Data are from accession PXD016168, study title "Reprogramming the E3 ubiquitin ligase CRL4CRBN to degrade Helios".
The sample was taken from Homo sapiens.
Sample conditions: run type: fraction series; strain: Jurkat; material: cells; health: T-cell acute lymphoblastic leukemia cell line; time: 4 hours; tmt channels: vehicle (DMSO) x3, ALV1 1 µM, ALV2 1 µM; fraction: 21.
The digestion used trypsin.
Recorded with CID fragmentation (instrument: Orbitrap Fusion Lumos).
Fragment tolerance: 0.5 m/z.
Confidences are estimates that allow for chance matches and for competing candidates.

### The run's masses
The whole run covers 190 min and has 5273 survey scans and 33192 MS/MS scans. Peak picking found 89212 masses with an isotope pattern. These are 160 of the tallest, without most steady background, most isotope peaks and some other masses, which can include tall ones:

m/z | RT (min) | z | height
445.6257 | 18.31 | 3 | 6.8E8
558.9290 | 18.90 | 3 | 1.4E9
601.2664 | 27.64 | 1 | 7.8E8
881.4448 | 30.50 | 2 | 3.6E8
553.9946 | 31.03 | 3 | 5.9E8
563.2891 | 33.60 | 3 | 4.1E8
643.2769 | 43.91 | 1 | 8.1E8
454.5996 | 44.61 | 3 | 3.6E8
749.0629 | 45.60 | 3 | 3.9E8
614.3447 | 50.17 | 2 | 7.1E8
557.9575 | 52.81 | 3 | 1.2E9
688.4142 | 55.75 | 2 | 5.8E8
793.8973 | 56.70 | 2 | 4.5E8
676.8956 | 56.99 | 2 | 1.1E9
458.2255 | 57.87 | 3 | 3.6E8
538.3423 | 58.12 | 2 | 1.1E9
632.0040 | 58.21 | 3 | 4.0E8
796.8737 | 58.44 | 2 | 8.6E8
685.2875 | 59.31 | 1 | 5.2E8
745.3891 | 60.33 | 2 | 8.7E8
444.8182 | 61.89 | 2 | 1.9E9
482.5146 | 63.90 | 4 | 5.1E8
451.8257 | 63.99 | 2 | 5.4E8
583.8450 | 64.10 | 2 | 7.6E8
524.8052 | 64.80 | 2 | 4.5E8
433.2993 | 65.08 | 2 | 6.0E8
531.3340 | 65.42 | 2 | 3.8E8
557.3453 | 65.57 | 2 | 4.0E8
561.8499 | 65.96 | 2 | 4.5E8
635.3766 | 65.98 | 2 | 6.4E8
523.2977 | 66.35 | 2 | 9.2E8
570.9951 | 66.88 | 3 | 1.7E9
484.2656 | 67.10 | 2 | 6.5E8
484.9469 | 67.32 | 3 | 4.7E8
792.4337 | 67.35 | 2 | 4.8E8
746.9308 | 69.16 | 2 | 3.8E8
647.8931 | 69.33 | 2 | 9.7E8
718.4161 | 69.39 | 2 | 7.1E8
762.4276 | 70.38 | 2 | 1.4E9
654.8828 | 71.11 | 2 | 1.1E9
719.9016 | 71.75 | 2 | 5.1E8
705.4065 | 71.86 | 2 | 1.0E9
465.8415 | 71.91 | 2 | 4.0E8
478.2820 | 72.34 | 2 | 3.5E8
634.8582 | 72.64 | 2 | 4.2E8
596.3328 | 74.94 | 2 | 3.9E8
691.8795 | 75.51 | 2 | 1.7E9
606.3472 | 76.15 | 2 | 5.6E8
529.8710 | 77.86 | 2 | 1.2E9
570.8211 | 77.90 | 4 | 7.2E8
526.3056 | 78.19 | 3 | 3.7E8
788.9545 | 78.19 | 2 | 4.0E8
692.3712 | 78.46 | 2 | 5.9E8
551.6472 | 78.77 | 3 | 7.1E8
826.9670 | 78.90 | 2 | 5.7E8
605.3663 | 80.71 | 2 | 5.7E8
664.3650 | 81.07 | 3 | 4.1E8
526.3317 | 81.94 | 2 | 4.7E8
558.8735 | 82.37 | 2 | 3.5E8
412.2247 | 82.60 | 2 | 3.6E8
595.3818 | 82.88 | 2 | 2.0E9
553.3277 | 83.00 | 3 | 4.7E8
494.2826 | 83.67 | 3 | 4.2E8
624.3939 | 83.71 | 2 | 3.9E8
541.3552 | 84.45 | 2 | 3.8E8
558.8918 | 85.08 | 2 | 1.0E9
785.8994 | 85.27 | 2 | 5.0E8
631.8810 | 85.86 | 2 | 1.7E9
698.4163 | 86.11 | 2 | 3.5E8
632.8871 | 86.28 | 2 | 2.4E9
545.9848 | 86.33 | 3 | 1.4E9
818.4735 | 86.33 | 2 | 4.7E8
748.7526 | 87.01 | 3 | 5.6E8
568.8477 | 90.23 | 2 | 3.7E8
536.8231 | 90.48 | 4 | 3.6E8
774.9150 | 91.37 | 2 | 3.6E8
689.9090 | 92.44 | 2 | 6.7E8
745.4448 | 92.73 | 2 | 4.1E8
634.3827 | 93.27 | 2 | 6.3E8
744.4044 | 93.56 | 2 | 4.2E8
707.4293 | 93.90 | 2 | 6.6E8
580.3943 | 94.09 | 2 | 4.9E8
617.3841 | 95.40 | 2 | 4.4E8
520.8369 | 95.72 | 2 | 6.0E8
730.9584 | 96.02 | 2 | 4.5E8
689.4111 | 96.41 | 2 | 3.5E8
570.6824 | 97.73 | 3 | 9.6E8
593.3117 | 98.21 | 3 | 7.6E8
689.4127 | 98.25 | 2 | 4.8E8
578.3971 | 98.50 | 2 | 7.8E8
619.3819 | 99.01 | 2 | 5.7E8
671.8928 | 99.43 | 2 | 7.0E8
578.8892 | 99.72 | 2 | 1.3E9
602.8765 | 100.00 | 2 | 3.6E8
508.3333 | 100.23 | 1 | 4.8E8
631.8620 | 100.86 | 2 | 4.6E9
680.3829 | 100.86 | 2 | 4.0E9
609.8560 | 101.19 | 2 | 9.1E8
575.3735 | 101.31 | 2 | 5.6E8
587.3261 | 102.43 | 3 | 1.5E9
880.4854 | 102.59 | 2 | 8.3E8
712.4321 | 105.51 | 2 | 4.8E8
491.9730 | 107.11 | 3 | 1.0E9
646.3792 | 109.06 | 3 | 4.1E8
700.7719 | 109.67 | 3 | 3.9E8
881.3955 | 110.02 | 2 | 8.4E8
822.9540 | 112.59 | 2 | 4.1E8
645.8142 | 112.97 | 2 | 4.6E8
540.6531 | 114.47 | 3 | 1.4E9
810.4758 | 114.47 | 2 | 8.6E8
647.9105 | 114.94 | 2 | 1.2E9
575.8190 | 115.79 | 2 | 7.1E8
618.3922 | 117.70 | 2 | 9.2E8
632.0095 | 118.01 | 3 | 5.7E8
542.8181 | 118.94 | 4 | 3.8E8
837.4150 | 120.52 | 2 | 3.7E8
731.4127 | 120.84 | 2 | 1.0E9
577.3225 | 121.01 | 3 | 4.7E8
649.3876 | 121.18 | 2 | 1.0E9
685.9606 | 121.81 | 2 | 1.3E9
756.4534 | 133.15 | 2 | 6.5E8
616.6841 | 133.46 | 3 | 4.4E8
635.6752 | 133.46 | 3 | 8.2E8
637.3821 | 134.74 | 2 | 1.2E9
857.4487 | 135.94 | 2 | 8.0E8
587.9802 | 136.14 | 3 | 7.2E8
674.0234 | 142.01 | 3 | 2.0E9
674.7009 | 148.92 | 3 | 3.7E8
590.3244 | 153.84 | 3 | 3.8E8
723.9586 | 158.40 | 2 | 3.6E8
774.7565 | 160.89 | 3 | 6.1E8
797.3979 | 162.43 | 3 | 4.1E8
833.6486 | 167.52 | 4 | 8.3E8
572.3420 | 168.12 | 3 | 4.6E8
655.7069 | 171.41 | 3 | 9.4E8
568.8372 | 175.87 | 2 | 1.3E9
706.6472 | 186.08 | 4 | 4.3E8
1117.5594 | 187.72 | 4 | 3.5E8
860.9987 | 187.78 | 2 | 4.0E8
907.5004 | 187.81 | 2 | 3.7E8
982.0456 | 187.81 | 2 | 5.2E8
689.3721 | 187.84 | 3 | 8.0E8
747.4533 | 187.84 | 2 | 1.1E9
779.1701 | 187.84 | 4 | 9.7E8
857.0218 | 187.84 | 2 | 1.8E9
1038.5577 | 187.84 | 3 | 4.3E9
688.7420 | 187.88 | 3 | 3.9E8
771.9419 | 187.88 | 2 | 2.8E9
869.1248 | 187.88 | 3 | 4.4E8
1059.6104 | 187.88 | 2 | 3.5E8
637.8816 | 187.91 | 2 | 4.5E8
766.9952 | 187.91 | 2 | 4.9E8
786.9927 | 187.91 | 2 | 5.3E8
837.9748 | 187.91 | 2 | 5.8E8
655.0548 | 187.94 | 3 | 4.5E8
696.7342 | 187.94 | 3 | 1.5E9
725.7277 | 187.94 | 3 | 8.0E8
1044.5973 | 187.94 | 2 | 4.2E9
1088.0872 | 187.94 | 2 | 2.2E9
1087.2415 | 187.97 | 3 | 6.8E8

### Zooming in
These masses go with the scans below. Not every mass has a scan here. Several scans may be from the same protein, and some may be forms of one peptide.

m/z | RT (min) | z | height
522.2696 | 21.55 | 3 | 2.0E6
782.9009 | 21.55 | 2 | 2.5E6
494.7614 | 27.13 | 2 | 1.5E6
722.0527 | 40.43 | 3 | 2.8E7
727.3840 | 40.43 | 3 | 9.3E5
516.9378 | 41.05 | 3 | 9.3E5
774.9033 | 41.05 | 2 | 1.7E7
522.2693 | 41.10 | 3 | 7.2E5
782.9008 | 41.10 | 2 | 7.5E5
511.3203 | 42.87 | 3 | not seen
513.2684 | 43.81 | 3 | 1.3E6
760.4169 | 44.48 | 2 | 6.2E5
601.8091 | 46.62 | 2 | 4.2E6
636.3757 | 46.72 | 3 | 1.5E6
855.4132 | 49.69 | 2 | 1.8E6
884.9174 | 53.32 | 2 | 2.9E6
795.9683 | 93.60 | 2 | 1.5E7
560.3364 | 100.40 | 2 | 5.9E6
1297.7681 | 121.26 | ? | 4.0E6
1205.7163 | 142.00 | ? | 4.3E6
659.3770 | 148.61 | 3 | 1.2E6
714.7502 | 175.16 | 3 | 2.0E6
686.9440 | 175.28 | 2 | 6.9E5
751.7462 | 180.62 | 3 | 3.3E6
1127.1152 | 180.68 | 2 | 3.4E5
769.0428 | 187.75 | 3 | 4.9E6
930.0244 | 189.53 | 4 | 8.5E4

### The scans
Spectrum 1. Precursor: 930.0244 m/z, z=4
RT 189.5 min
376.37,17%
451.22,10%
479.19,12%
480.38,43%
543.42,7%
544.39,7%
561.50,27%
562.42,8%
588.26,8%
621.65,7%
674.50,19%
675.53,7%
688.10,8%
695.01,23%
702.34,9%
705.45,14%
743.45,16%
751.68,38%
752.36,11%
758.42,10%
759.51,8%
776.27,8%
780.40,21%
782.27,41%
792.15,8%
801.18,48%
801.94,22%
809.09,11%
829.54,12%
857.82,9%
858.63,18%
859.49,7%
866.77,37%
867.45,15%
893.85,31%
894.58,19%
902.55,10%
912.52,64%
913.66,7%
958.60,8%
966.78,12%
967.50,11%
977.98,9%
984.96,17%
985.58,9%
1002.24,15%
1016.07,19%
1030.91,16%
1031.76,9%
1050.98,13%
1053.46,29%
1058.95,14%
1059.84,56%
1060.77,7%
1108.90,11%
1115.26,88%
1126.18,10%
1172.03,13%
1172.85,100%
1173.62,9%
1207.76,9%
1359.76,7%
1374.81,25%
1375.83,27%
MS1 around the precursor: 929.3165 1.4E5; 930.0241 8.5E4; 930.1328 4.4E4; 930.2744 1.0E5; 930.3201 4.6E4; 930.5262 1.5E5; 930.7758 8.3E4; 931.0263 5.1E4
Proposed peptide: [TMT6plex]-ELASQPDVDGFLVGGASLK[TMT6plex]PEFVDIINAK[TMT6plex] [90%]
Protein: Triosephosphate isomerase (TPI1, P60174)
What each peak is: 801.18 (b13++) | 751.68 (b12++) | 866.77 (y11++) | 893.85 (b16++) | 561.50 (y3) | 1374.81 (y10) | 674.50 (y4) | 376.37 (y1) | 1030.91 (y15++) | 1002.24 (y14++) | 966.78 (y13++) | 829.54 (b14++) | 1108.90 (y17++) | 758.42 (b5) | 902.55 (y6) | 562.42 (y3 isotope) | 688.10 (y10++) | 675.53 (y4 isotope) | 621.65 (b10++)

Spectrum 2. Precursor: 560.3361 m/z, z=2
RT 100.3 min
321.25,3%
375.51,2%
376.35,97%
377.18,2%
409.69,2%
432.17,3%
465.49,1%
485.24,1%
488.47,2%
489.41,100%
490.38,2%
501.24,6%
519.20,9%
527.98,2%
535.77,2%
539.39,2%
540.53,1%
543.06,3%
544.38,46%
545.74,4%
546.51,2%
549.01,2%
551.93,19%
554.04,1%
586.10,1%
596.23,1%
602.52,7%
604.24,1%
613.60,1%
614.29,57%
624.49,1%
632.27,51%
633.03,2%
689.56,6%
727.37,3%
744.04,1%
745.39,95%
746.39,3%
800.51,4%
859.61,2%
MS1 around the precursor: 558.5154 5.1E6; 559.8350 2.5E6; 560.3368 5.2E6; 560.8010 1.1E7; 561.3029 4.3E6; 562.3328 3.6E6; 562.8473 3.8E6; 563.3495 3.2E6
Proposed peptide: [Acetyl]-M[Oxidation]LQSIIK[TMT6plex] [50%]; else [Acetyl]-M[Oxidation]LQSLLK[TMT6plex] [50%]
I/L variants: identical fragment masses.
Protein: ATP synthase F(0) complex subunit j, mitochondrial (ATP5MJ, P56378) (or a close relative)
What each peak is (best match): 489.41 (y2) | 376.35 (y1) | 614.29 (b5-NH3) | 602.52 (y3) | 501.24 (b4-NH3) | 689.56 (y4) | 800.51 (y5-NH3) | 727.37 (b6-NH3) | 377.18 (y1 isotope) | 490.38 (y2 isotope)

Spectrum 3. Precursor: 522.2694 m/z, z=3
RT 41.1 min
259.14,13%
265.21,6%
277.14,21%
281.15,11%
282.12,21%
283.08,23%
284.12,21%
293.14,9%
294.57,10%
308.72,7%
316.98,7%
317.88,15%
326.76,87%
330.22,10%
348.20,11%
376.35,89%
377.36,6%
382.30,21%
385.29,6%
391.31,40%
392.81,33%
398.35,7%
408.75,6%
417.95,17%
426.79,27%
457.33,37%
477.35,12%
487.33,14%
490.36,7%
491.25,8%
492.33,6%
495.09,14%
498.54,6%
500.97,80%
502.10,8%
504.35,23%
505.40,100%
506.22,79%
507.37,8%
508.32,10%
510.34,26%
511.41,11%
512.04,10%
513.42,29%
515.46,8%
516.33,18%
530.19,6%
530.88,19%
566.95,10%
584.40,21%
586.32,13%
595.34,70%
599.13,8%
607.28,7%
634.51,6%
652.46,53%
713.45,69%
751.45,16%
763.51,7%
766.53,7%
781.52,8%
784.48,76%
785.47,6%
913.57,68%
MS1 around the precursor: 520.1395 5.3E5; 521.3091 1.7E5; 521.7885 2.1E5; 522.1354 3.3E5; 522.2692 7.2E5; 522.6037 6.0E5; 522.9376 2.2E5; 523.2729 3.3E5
Proposed peptide: [TMT6plex]-PAGEEAEM[Oxidation]EK[TMT6plex] [99%]
Protein: CapZ-interacting protein (RCSD1, Q6JBY9)
What each peak is: 505.40 (y2) | 376.35 (y1) | 326.76 (y3++) | 784.48 (b6) | 595.34 (b9++) | 713.45 (b5) | 913.57 (b7) | 652.46 (y3) | 391.31 (y4++) | 457.33 (b7++) | 392.81 (b6++) | 426.79 (y5++) | 584.40 (b4 or y8++) | 530.88 (b8++) | 516.33 (p-H2O+++) | 417.95 (y5-H2O++) | 586.32 (b9-H2O++) | 348.20 (b5-H2O++) | 781.52 (y4) | 491.25 (y6++) | 766.53 (b6-H2O) | 763.51 (y4-H2O) | 398.35 (b2) | 634.51 (y3-H2O) | 377.36 (y1 isotope) | 785.47 (b6 isotope)

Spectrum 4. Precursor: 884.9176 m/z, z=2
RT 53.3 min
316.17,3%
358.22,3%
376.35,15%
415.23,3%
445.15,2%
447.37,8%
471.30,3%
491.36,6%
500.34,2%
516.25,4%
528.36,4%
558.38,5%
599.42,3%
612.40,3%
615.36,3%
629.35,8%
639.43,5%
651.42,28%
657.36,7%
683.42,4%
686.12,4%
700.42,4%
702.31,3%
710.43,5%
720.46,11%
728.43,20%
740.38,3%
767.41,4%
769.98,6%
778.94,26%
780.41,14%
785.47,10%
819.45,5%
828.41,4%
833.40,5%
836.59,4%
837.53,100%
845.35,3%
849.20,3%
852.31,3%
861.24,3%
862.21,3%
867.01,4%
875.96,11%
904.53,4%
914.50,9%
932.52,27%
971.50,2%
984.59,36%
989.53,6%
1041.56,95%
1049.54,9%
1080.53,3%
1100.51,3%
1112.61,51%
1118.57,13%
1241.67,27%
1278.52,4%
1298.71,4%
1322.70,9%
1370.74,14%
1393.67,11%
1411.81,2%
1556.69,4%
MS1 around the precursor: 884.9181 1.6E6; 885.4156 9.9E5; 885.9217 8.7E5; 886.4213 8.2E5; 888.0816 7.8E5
Proposed peptide: LVGEEEAGFGEC[Carbamidomethyl]DK[TMT6plex] [99%]
Protein: Endonuclease domain-containing 1 protein (ENDOD1, O94919)
What each peak is: 837.53 (y5) | 1041.56 (y7) | 1112.61 (y8) | 984.59 (y6) | 651.42 (y3) | 932.52 (b9) | 1241.67 (y9) | 778.94 (y12++) | 728.43 (b7) | 376.35 (y1) | 1370.74 (y10) | 780.41 (y4) | 1118.57 (b11) | 1393.67 (b13) | 875.96 (p-H2O++) | 785.47 (b8) | 914.50 (b9-H2O) | 629.35 (a6) | 657.36 (b6) | 491.36 (y2) | 989.53 (b10) | 639.43 (b6-H2O) | 710.43 (b7-H2O) | 1278.52 (b12) | 828.41 (y13++) | 767.41 (b8-H2O) | 1556.69 (y12) | 686.12 (y10++) | 700.42 (a7) | 904.53 (a9) | 528.36 (b5) | 1100.51 (b11-H2O) | 971.50 (b10-H2O) | 500.34 (a5)

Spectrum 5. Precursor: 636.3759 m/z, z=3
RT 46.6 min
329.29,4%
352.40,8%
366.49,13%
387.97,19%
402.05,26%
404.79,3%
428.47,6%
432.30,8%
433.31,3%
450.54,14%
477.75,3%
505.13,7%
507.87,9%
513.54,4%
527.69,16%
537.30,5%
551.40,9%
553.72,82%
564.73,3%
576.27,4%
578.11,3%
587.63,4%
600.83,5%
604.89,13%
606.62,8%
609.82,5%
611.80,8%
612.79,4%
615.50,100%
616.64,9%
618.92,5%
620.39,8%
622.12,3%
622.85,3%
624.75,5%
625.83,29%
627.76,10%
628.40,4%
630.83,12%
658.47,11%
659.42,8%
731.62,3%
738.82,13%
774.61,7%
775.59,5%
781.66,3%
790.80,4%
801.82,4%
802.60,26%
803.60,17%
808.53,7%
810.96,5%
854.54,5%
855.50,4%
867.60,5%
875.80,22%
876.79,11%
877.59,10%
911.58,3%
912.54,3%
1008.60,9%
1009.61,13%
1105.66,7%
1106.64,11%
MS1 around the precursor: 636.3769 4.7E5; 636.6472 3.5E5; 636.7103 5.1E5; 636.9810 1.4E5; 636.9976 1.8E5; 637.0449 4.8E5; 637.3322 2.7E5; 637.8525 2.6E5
Proposed peptide: [TMT6plex]-K[TMT6plex]GSAPPGPVPEGSIR [99%]
Protein: Glutathione S-transferase omega-1 (GSTO1, P78417)
What each peak is: 553.72 (y11++) | 625.83 (b9++) | 402.05 (b4++) | 802.60 (b4) | 803.60 (b4 isotope) | 527.69 (b7++) | 450.54 (b5++) | 738.82 (b11++) | 366.49 (b3++) | 658.47 (y6) | 1008.60 (y10) | 432.30 (y4) | 505.13 (y10++) | 1105.66 (y11) | 854.54 (y8) | 587.63 (b1) | 911.58 (y9) | 731.62 (b3)

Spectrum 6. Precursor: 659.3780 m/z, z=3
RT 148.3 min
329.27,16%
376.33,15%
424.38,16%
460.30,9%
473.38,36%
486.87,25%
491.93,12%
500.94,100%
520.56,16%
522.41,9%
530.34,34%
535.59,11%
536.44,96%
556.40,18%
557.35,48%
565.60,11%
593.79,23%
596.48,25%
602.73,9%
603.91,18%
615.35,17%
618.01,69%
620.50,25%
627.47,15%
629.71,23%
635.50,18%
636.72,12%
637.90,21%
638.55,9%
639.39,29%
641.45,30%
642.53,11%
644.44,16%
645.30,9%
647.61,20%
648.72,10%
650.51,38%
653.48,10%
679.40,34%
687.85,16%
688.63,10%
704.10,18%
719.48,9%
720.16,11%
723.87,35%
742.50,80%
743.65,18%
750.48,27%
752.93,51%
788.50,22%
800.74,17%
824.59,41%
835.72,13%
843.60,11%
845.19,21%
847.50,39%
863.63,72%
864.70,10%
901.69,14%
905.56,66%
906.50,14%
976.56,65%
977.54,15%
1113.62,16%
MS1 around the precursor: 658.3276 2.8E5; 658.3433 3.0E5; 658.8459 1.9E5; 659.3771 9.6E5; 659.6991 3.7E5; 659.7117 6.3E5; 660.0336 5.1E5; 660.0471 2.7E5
Proposed peptide: [TMT6plex]-VPLGPGLHAYPDELIR [99%]
Protein: Cullin-7 (CUL7, Q14999)
What each peak is: 500.94 (b8++) | 536.44 (b9++) | 742.50 (y6) | 863.63 (b7) | 618.01 (b10++) | 905.56 (y7) | 976.56 (y8) | 557.35 (y9++) | 824.59 (y15++) | 723.87 (b12++) | 530.34 (y4) | 750.48 (b6) | 596.48 (b4) | 788.50 (b13++) | 845.19 (b14++) | 743.65 (y6 isotope) | 329.27 (b1) | 1113.62 (y9) | 977.54 (y8 isotope) | 901.69 (b15++) | 906.50 (y7 isotope) | 491.93 (b8-H2O++) | 653.48 (p-H2O+++) | 864.70 (b7 isotope) | 719.48 (y13++)

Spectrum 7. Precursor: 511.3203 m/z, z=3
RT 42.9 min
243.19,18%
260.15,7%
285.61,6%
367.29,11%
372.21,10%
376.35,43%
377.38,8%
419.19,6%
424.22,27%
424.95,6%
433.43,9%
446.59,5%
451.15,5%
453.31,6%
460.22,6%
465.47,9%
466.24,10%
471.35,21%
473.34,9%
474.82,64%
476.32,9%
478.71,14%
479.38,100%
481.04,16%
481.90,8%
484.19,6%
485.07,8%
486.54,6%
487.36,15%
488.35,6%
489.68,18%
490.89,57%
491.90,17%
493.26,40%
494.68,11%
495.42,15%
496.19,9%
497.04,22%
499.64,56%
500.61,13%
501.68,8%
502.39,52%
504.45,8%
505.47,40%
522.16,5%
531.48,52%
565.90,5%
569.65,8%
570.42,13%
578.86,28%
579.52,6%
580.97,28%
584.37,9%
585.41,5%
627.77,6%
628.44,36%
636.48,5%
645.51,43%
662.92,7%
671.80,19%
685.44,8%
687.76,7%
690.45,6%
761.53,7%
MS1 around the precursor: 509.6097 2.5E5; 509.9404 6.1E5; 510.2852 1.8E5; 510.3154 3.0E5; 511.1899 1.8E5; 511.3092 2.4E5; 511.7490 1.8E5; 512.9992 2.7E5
Proposed peptide: LEEVLTNK[TMT6plex]K[TMT6plex] [99%]
Protein: Glutathione S-transferase omega-1 (GSTO1, P78417)
What each peak is: 474.82 (y4++) | 531.48 (y5++) | 376.35 (y1) | 645.51 (y7++) | 505.47 (p-H2O+++) | 578.86 (b8++) | 580.97 (y6++) | 471.35 (b4) | 243.19 (b2) | 367.29 (y2++) | 372.21 (b3) | 584.37 (b5) | 685.44 (b6) | 377.38 (y1 isotope) | 453.31 (b4-H2O)

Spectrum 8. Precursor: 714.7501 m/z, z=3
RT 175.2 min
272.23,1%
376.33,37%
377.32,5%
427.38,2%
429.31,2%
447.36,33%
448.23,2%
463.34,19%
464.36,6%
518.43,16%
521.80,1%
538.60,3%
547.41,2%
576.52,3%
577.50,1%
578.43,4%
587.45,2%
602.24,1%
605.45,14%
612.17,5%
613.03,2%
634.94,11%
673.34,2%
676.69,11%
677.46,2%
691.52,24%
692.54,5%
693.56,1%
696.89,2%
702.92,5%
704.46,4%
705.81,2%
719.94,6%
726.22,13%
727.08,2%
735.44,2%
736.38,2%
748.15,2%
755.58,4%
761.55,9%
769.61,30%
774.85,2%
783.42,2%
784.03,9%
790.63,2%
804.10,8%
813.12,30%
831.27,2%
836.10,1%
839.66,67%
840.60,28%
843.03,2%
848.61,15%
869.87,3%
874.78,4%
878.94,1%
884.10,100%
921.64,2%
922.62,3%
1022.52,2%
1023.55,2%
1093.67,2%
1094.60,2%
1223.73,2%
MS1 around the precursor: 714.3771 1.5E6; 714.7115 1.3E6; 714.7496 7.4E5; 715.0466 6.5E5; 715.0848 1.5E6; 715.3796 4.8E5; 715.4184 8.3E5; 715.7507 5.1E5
Proposed peptide: [TMT6plex]-GHEMTSIGLLLGVSAAK[TMT6plex] [95%]
Protein: Anaphase-promoting complex subunit 1 (ANAPC1, Q9H1A4)
What each peak is: 884.10 (b16++) | 839.66 (b15-H2O++) | 376.33 (y1) | 447.36 (y2) | 769.61 (b13++) | 813.12 (b14++) | 691.52 (b11++) | 518.43 (y3) | 848.61 (b15++) | 605.45 (y4) | 634.94 (b10++) | 761.55 (y6) | 804.10 (b14-H2O++) | 719.94 (b12++) | 377.32 (y1 isotope) | 704.46 (y5) | 578.43 (b9++) | 448.23 (y2 isotope)

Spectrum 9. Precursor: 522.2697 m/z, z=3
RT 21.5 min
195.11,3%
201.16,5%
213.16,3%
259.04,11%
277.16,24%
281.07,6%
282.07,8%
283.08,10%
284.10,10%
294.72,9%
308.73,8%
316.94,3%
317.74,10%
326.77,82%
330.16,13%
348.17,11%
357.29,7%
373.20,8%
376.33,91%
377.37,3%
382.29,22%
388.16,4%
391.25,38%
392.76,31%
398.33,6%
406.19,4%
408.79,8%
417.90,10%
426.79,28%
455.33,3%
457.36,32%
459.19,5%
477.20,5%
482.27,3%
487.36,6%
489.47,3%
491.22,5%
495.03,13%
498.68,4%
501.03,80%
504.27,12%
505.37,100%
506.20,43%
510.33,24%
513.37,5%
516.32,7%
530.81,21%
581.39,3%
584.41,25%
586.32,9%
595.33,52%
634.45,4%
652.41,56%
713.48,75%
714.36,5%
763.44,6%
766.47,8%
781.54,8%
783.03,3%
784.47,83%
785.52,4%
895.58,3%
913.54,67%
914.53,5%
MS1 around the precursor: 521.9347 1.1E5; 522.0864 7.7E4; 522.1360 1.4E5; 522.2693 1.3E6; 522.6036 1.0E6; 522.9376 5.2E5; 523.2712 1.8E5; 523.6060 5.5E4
Same precursor as scan 3, but 20 min earlier. The peaks in common include that scan's y1, y2, y3, y3++, y4, y4++, y5++ and y6++.
Proposed peptide: [TMT6plex]-PAGEEAEM[Oxidation]EK[TMT6plex] [99%]
Protein: CapZ-interacting protein (RCSD1, Q6JBY9)
What each peak is: 505.37 (y2) | 376.33 (y1) | 784.47 (b6) | 326.77 (y3++) | 713.48 (b5) | 913.54 (b7) | 652.41 (y3) | 595.33 (b9++) | 506.20 (y2 isotope) | 391.25 (y4++) | 457.36 (b7++) | 392.76 (b6++) | 426.79 (y5++) | 584.41 (b4) | 530.81 (b8++) | 348.17 (b5-H2O++) | 417.90 (y5-H2O++) | 586.32 (b9-H2O++) | 766.47 (b6-H2O) | 781.54 (y4) | 357.29 (b5++) | 398.33 (b2) | 487.36 (y2-H2O) | 763.44 (y4-H2O) | 491.22 (y6++) | 914.53 (b7 isotope) | 714.36 (b5 isotope) | 785.52 (b6 isotope) | 634.45 (y3-H2O) | 377.37 (y1 isotope) | 455.33 (b3)

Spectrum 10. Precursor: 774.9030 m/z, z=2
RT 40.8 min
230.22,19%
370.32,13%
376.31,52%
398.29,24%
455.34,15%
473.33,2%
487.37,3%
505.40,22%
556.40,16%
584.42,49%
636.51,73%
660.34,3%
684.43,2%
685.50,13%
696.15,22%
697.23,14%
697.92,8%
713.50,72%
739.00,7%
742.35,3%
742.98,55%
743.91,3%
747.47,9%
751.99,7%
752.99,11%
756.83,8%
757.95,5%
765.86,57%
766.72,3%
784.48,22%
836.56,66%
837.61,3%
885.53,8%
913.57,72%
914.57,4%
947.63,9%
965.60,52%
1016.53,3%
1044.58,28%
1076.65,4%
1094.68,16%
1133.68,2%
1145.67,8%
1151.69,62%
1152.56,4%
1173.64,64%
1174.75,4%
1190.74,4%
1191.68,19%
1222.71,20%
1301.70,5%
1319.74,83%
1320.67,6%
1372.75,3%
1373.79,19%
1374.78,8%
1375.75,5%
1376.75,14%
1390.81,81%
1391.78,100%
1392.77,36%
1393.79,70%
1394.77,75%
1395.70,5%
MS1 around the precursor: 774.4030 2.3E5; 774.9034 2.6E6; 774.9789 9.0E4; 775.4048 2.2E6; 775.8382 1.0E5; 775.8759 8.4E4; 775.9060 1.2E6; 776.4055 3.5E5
Compared with scan 3, the neutral mass is about 15.99 Da lighter. Shared peaks include that scan's b2, b5, b6, b7, y1 and y2. Shifted by that mass: scan 3's y3 to 636.51.
Proposed peptide: [TMT6plex]-PAGEEAEMEK[TMT6plex] [99%]
Protein: CapZ-interacting protein (RCSD1, Q6JBY9)
What each peak is: 636.51 (y3) | 913.57 (b7) | 713.50 (b5) | 836.56 (y5) | 1173.64 (b9) | 1151.69 (y8) | 765.86 (p-H2O++) | 965.60 (y6) | 376.31 (y1) | 584.42 (b4) | 1044.58 (b8) | 398.29 (b2) | 505.40 (y2) | 784.48 (b6) | 1222.71 (y9) | 1094.68 (y7) | 556.40 (a4) | 455.34 (b3) | 685.50 (a5) | 370.32 (a2) | 747.47 (y4-H2O) | 947.63 (y6-H2O) | 885.53 (a7) | 1145.67 (a9) | 1076.65 (y7-H2O) | 1174.75 (b9 isotope) | 1152.56 (y8 isotope) | 914.57 (b7 isotope) | 487.37 (y2-H2O) | 1016.53 (a8) | 837.61 (y5 isotope) | 1133.68 (y8-H2O)

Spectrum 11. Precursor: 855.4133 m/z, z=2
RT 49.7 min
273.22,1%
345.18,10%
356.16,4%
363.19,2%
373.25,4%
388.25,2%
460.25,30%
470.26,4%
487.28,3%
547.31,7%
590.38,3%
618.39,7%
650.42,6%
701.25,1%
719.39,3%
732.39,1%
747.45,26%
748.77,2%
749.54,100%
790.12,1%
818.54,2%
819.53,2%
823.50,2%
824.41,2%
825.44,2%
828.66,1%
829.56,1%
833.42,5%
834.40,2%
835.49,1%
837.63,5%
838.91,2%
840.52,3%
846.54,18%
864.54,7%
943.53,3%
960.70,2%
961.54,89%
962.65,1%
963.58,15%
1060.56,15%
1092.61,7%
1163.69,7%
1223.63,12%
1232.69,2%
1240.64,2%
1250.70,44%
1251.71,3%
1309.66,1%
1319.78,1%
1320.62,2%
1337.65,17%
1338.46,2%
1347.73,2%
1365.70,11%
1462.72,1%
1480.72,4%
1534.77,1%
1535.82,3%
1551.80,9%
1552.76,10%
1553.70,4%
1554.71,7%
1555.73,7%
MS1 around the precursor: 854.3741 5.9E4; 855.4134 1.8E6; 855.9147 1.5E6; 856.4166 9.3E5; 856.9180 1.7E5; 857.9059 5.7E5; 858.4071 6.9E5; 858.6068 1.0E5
Proposed peptide: [TMT6plex]-DDSAEVDVYNPTR [99%]
Protein: Kelch-like protein 21 (KLHL21, Q9UJP4)
What each peak is: 749.54 (y6) | 961.54 (b7) | 1250.70 (y11) | 460.25 (b2) | 747.45 (b5) | 1337.65 (b10) | 1060.56 (b8) | 963.58 (y8) | 1223.63 (b9) | 1365.70 (y12) | 345.18 (b1) | 1092.61 (y9) | 618.39 (b4) | 1163.69 (y10) | 547.31 (b3) | 864.54 (y7) | 650.42 (y5) | 470.26 (y4-NH3) | 373.25 (y3) | 719.39 (a5) | 487.28 (y4) | 943.53 (b7-H2O) | 1535.82 (b12) | 590.38 (a4) | 1251.71 (y11 isotope) | 1232.69 (y11-H2O) | 1338.46 (b10 isotope) | 1347.73 (y12-H2O) | 962.65 (b7 isotope)

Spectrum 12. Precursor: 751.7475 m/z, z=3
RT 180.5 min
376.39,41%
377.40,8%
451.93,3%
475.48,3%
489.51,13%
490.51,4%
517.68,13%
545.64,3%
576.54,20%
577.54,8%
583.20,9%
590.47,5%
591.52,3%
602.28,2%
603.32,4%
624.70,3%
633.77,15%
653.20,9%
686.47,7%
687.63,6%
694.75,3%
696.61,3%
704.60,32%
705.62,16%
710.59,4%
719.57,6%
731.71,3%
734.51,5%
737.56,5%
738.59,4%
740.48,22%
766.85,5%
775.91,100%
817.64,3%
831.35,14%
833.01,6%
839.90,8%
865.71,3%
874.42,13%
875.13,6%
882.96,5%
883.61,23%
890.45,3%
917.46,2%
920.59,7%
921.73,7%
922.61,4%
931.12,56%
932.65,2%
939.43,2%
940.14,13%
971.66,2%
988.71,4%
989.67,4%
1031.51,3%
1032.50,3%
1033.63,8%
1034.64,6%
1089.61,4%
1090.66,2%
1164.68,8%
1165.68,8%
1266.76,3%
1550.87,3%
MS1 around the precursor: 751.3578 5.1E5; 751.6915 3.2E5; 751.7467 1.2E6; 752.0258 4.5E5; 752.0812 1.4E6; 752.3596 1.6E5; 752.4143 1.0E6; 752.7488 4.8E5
Proposed peptide: [TMT6plex]-MVETTELMTGNIQSLK[TMT6plex] [99%]
Protein: Centromere protein Q (CENPQ, Q7L2Z9)
What each peak is: 376.39 (y1) | 704.60 (y4) | 576.54 (y3) | 705.62 (y4 isotope) | 633.77 (b9++) | 874.42 (b14-H2O++ or b14-NH3++) | 489.51 (y2) | 653.20 (b10-H2O++) | 583.20 (b8++) | 377.40 (y1 isotope) | 839.90 (b13++) | 1164.68 (b8) | 1033.63 (b7) | 577.54 (y3 isotope) | 920.59 (b6) | 686.47 (y4-H2O) | 1034.64 (b7 isotope) | 833.01 (y13++) | 882.96 (b14++) | 490.51 (y2 isotope) | 1089.61 (y8) | 988.71 (y7) | 817.64 (y5) | 545.64 (y8++) | 971.66 (y7-NH3) | 1090.66 (y8 isotope)

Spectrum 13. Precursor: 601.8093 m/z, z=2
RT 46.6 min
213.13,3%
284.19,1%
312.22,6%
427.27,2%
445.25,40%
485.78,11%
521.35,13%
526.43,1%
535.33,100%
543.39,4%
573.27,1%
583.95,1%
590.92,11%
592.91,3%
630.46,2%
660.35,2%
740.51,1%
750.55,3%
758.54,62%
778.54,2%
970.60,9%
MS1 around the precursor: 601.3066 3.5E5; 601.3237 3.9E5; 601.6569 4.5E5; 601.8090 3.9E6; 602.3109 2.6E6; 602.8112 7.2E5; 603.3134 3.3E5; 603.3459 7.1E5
Proposed peptide: [TMT6plex]-ELASQPDVD [99%]
Protein: Triosephosphate isomerase (TPI1, P60174)
What each peak is: 758.54 (b5) | 445.25 (y4) | 970.60 (b7) | 543.39 (b3) | 592.91 (p-H2O++) | 427.27 (y4-H2O) | 630.46 (b4) | 660.35 (y6) | 573.27 (y5) | 740.51 (b5-H2O)

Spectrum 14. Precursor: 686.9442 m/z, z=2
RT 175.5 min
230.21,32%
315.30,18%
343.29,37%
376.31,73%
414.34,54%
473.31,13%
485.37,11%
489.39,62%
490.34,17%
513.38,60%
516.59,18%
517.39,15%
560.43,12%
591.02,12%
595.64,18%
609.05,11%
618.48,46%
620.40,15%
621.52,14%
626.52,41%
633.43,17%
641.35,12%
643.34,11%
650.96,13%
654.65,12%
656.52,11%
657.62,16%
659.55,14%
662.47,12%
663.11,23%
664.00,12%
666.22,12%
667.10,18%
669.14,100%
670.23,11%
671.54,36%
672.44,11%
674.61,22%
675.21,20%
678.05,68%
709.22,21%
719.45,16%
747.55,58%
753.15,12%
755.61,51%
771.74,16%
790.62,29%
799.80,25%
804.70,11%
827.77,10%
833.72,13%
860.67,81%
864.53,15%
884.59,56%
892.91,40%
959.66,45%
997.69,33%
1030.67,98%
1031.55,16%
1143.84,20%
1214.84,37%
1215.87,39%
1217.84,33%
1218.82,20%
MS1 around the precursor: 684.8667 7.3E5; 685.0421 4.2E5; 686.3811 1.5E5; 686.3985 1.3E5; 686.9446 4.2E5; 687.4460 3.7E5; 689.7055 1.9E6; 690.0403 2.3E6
Proposed peptide: [TMT6plex]-IAVLEELK[TMT6plex] [99%]
Protein: Double-stranded RNA-binding protein Staufen homolog 1 (STAU1, O95793)
What each peak is: 1030.67 (y7) | 860.67 (y5) | 376.31 (y1) | 678.05 (p-H2O++) | 489.39 (y2) | 513.38 (b3) | 747.55 (y4) | 884.59 (b6) | 414.34 (b2) | 755.61 (b5) | 618.48 (y3) | 959.66 (y6) | 626.52 (b4) | 343.29 (b1) | 997.69 (b7) | 315.30 (a1) | 490.34 (y2 isotope) | 1031.55 (y7 isotope) | 485.37 (a3)

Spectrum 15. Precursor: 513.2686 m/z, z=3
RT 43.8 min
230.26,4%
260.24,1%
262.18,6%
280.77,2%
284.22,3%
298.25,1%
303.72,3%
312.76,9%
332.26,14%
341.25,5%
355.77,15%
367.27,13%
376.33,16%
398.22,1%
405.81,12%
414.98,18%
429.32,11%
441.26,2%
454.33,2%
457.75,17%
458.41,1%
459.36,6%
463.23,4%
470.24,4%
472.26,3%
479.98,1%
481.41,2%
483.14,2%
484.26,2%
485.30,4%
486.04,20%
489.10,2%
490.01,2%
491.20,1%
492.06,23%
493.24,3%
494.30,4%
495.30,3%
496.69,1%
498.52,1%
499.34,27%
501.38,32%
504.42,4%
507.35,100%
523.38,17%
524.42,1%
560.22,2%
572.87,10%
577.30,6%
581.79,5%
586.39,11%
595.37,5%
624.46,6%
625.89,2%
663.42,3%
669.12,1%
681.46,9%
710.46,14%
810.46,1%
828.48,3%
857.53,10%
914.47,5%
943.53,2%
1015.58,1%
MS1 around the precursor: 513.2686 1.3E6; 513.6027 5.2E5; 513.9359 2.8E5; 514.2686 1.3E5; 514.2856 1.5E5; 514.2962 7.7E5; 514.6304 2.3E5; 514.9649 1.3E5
Proposed peptide: [TMT6plex]-HPMDFGTM[Oxidation]K[TMT6plex] [99%]
Protein: Bromodomain-containing protein 9 (BRD9, Q9H8M2)
What each peak is: 507.35 (p-H2O+++) | 499.34 (b7-H2O++) | 414.98 (y5++) | 523.38 (y2) | 457.75 (b6++) | 376.33 (y1) | 355.77 (b4++) | 710.46 (b4) | 332.26 (y4-H2O++) | 367.27 (b1) | 405.81 (y5-H2O++) | 586.39 (y8++) | 429.32 (b5++) | 572.87 (b8-H2O++) | 857.53 (b5) | 681.46 (y4) | 312.76 (y3++) | 262.18 (y2++) | 624.46 (y3) | 914.47 (b6) | 581.79 (b8++) | 341.25 (y4++) | 595.37 (b3) | 663.42 (y4-H2O) | 472.26 (y6++) | 828.48 (y5) | 943.53 (y6) | 1015.58 (b7) | 524.42 (y2 isotope)

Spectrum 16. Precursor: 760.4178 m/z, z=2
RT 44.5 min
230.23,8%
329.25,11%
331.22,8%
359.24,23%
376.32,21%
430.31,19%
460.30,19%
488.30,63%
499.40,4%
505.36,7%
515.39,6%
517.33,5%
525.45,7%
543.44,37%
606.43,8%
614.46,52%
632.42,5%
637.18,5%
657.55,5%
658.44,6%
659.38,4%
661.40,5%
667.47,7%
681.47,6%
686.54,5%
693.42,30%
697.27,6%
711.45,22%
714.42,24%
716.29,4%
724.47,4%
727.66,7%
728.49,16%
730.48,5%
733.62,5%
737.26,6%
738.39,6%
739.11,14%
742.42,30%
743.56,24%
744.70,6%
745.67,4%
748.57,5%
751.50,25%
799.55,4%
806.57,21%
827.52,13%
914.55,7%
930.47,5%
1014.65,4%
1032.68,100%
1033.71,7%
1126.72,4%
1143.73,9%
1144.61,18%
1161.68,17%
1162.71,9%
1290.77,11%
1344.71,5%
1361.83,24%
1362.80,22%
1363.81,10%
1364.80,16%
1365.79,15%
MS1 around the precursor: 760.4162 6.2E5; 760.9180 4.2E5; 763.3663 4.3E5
Proposed peptide: [TMT6plex]-EEPEISTEK[TMT6plex] [99%]
Protein: Histone acetyltransferase KAT6B (KAT6B, Q8WYB5)
What each peak is: 1032.68 (y7) | 488.30 (b2) | 693.42 (y4) | 751.50 (p-H2O++) | 714.42 (b4) | 359.24 (b1) | 376.32 (y1) | 806.57 (y5) | 460.30 (a2) | 1144.61 (b8) | 1161.68 (y8) | 827.52 (b5) | 1162.71 (y8 isotope) | 1143.73 (y8-H2O) | 606.43 (y3) | 331.22 (a1) | 1033.71 (y7 isotope) | 914.55 (b6) | 505.36 (y2) | 799.55 (a5) | 1126.72 (b8-H2O) | 1014.65 (y7-H2O)

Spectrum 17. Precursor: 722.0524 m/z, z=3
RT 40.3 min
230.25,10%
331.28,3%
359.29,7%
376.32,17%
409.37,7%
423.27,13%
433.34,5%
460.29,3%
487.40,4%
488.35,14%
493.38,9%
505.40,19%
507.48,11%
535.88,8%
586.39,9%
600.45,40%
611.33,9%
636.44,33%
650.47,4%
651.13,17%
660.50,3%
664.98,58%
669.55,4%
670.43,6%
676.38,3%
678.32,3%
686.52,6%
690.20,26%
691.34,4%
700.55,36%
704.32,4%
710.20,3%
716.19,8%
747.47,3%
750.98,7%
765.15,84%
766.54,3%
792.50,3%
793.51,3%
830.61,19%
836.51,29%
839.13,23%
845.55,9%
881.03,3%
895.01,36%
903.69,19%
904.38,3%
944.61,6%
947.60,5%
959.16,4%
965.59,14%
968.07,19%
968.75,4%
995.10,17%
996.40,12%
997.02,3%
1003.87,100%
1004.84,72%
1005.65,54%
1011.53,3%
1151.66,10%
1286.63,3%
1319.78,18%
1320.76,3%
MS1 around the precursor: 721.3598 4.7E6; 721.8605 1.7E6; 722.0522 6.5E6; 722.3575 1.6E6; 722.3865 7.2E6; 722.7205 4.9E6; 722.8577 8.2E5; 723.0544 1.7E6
Relative to scan 10, this peptide measures about 615.34 Da heavier. Recurring here: that scan's y1, y2, y3, y5, y6 and y8.
Proposed peptide: [TMT6plex]-EEK[TMT6plex]PAGEEAEMEK[TMT6plex] [99%]
Protein: CapZ-interacting protein (RCSD1, Q6JBY9)
What each peak is: 765.15 (b10++) | 664.98 (b8++) | 600.45 (b7++) | 895.01 (b12++) | 700.55 (b9++) | 636.44 (y3) | 836.51 (y5) | 839.13 (y11++) | 903.69 (y12++) | 830.61 (b11++) | 505.40 (y2) | 1319.78 (y10) | 376.32 (y1) | 965.59 (y6) | 488.35 (b2) | 423.27 (b3++) | 507.48 (b5++) | 1151.66 (y8) | 845.55 (b3) | 535.88 (b6++) | 716.19 (p-H2O+++) | 947.60 (y6-H2O) | 487.40 (y2-H2O) | 660.50 (y10++) | 747.47 (y4-H2O) | 331.28 (a1) | 460.29 (a2) | 1320.76 (y10 isotope)

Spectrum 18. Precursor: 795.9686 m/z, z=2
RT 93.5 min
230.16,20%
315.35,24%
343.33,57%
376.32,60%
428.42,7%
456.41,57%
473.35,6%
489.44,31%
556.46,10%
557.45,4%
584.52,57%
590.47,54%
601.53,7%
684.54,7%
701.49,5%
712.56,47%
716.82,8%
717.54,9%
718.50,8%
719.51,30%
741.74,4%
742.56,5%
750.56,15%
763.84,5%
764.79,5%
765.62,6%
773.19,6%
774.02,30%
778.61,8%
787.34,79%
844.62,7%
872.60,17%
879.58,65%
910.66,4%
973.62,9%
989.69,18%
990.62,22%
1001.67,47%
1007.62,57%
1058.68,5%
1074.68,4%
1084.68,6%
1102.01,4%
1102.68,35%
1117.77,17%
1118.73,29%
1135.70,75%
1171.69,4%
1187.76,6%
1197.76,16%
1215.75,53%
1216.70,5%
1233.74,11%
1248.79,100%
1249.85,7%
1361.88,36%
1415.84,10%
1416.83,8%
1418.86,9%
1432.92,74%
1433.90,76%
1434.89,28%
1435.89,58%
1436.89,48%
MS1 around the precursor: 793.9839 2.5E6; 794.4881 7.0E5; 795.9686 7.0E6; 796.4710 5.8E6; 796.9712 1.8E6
Proposed peptide: [TMT6plex]-LLQQC[Carbamidomethyl]ETLK[TMT6plex] [99%]
Protein: Centromere protein Q (CENPQ, Q7L2Z9)
What each peak is: 1248.79 (y8) | 787.34 (p-H2O++) | 1135.70 (y7) | 879.58 (y5) | 376.32 (y1) | 584.52 (b3) | 343.33 (b1) | 456.41 (b2) | 1007.62 (y6) | 590.47 (y3) | 1215.75 (b8) | 712.56 (b4) | 1001.67 (b6) | 1102.68 (b7) | 489.44 (y2) | 719.51 (y4) | 1118.73 (y7-NH3) | 315.35 (a1) | 990.62 (y6-NH3) | 989.69 (y6-H2O) | 872.60 (b5) | 1117.77 (y7-H2O) | 1197.76 (b8-H2O) | 556.46 (a3) | 973.62 (a6) | 428.42 (a2) | 684.54 (a4) | 844.62 (a5) | 1249.85 (y8 isotope) | 1084.68 (b7-H2O) | 1187.76 (a8) | 701.49 (y4-H2O) | 1216.70 (b8 isotope) | 1074.68 (a7)

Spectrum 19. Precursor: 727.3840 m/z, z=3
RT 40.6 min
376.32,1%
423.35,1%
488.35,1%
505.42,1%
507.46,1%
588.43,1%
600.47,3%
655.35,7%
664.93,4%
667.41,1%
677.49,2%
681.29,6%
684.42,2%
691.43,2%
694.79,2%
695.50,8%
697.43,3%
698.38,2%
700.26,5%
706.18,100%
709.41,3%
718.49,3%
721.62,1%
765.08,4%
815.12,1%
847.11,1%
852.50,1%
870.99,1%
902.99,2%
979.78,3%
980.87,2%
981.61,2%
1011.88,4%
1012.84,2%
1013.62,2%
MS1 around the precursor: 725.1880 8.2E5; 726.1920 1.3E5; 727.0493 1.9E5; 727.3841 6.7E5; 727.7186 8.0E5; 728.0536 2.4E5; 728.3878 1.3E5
Compared with scan 17, this peptide measures about 15.99 Da heavier. Shared peaks include that scan's b7++, b8++, b9++ and b10++.
Proposed peptide: [TMT6plex]-EEK[TMT6plex]PAGEEAEM[Oxidation]EK[TMT6plex] [90%]
Protein: CapZ-interacting protein (RCSD1, Q6JBY9)
What each peak is: 700.26 (b9++) | 664.93 (b8++) | 765.08 (b10++) | 600.47 (b7++)

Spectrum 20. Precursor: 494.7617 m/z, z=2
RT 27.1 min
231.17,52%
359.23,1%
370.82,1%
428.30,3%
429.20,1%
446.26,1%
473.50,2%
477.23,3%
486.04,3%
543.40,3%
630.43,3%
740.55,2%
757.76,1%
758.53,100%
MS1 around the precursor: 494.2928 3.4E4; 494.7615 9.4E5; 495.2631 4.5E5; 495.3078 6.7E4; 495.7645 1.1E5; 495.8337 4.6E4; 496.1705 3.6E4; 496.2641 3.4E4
Against scan 13, this peptide measures about 214.10 Da lighter. The peaks in common include that scan's b3 and b5. Shifted by that mass: that scan's y4 to 231.17 (y2 here).
Proposed peptide: [TMT6plex]-ELASQPD [98%]
Protein: Triosephosphate isomerase (TPI1, P60174)
What each peak is: 758.53 (b5) | 231.17 (y2) | 543.40 (b3) | 486.04 (p-H2O++) | 428.30 (y4-H2O) | 740.55 (b5-H2O)

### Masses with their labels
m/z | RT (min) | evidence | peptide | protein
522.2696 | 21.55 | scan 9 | [TMT6plex]-PAGEEAEM[Oxidation]EK[TMT6plex] | RCSD1
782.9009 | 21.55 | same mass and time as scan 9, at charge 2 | [TMT6plex]-PAGEEAEM[Oxidation]EK[TMT6plex] | RCSD1
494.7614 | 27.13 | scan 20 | [TMT6plex]-ELASQPD | TPI1
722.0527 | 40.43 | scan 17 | [TMT6plex]-EEK[TMT6plex]PAGEEAEMEK[TMT6plex] | RCSD1
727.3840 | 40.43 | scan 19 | [TMT6plex]-EEK[TMT6plex]PAGEEAEM[Oxidation]EK[TMT6plex] | RCSD1
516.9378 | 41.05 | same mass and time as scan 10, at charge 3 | [TMT6plex]-PAGEEAEMEK[TMT6plex] | RCSD1
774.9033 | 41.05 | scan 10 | [TMT6plex]-PAGEEAEMEK[TMT6plex] | RCSD1
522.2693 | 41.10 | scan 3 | [TMT6plex]-PAGEEAEM[Oxidation]EK[TMT6plex] | RCSD1
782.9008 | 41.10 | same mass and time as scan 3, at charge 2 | [TMT6plex]-PAGEEAEM[Oxidation]EK[TMT6plex] | RCSD1
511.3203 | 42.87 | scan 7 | LEEVLTNK[TMT6plex]K[TMT6plex] | GSTO1
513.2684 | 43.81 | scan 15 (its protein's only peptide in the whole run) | [TMT6plex]-HPMDFGTM[Oxidation]K[TMT6plex] | BRD9 (rests on one peptide)
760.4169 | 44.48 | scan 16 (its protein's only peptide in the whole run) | [TMT6plex]-EEPEISTEK[TMT6plex] | KAT6B (rests on one peptide)
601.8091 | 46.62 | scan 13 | [TMT6plex]-ELASQPDVD | TPI1
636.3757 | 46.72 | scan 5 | [TMT6plex]-K[TMT6plex]GSAPPGPVPEGSIR | GSTO1
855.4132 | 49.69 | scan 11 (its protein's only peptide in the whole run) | [TMT6plex]-DDSAEVDVYNPTR | KLHL21 (rests on one peptide)
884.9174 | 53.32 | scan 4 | LVGEEEAGFGEC[Carbamidomethyl]DK[TMT6plex] | ENDOD1
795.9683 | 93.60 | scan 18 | [TMT6plex]-LLQQC[Carbamidomethyl]ETLK[TMT6plex] | CENPQ
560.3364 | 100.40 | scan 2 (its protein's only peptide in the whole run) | [Acetyl]-M[Oxidation]LQSIIK[TMT6plex] (I or L uncertain) | ATP5MJ (or a close relative) (rests on one peptide)
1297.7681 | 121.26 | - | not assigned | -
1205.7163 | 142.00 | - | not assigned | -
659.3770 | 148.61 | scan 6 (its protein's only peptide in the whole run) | [TMT6plex]-VPLGPGLHAYPDELIR | CUL7 (rests on one peptide)
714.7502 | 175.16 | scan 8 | [TMT6plex]-GHEMTSIGLLLGVSAAK[TMT6plex] | ANAPC1
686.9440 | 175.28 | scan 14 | [TMT6plex]-IAVLEELK[TMT6plex] | STAU1
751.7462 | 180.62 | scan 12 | [TMT6plex]-MVETTELMTGNIQSLK[TMT6plex] | CENPQ
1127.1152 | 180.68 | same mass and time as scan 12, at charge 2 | [TMT6plex]-MVETTELMTGNIQSLK[TMT6plex] | CENPQ
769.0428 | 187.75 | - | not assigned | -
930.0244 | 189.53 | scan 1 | [TMT6plex]-ELASQPDVDGFLVGGASLK[TMT6plex]PEFVDIINAK[TMT6plex] | TPI1

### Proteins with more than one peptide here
- Scans 1, 13 and 20: 3 peptides of Triosephosphate isomerase (TPI1, P60174). These scans cover residues 220-248 of its 249 residues.
- Scans 3, 9, 10, 17 and 19: 2 peptides of CapZ-interacting protein (RCSD1, Q6JBY9). These scans cover residues 301-313 of its 416 residues.
- Scans 5 and 7: 2 peptides of Glutathione S-transferase omega-1 (GSTO1, P78417). These scans cover residues 11-25 and 153-161 of its 241 residues.
- Scans 12 and 18: 2 peptides of Centromere protein Q (CENPQ, Q7L2Z9). These scans cover residues 117-125 and 165-180 of its 268 residues.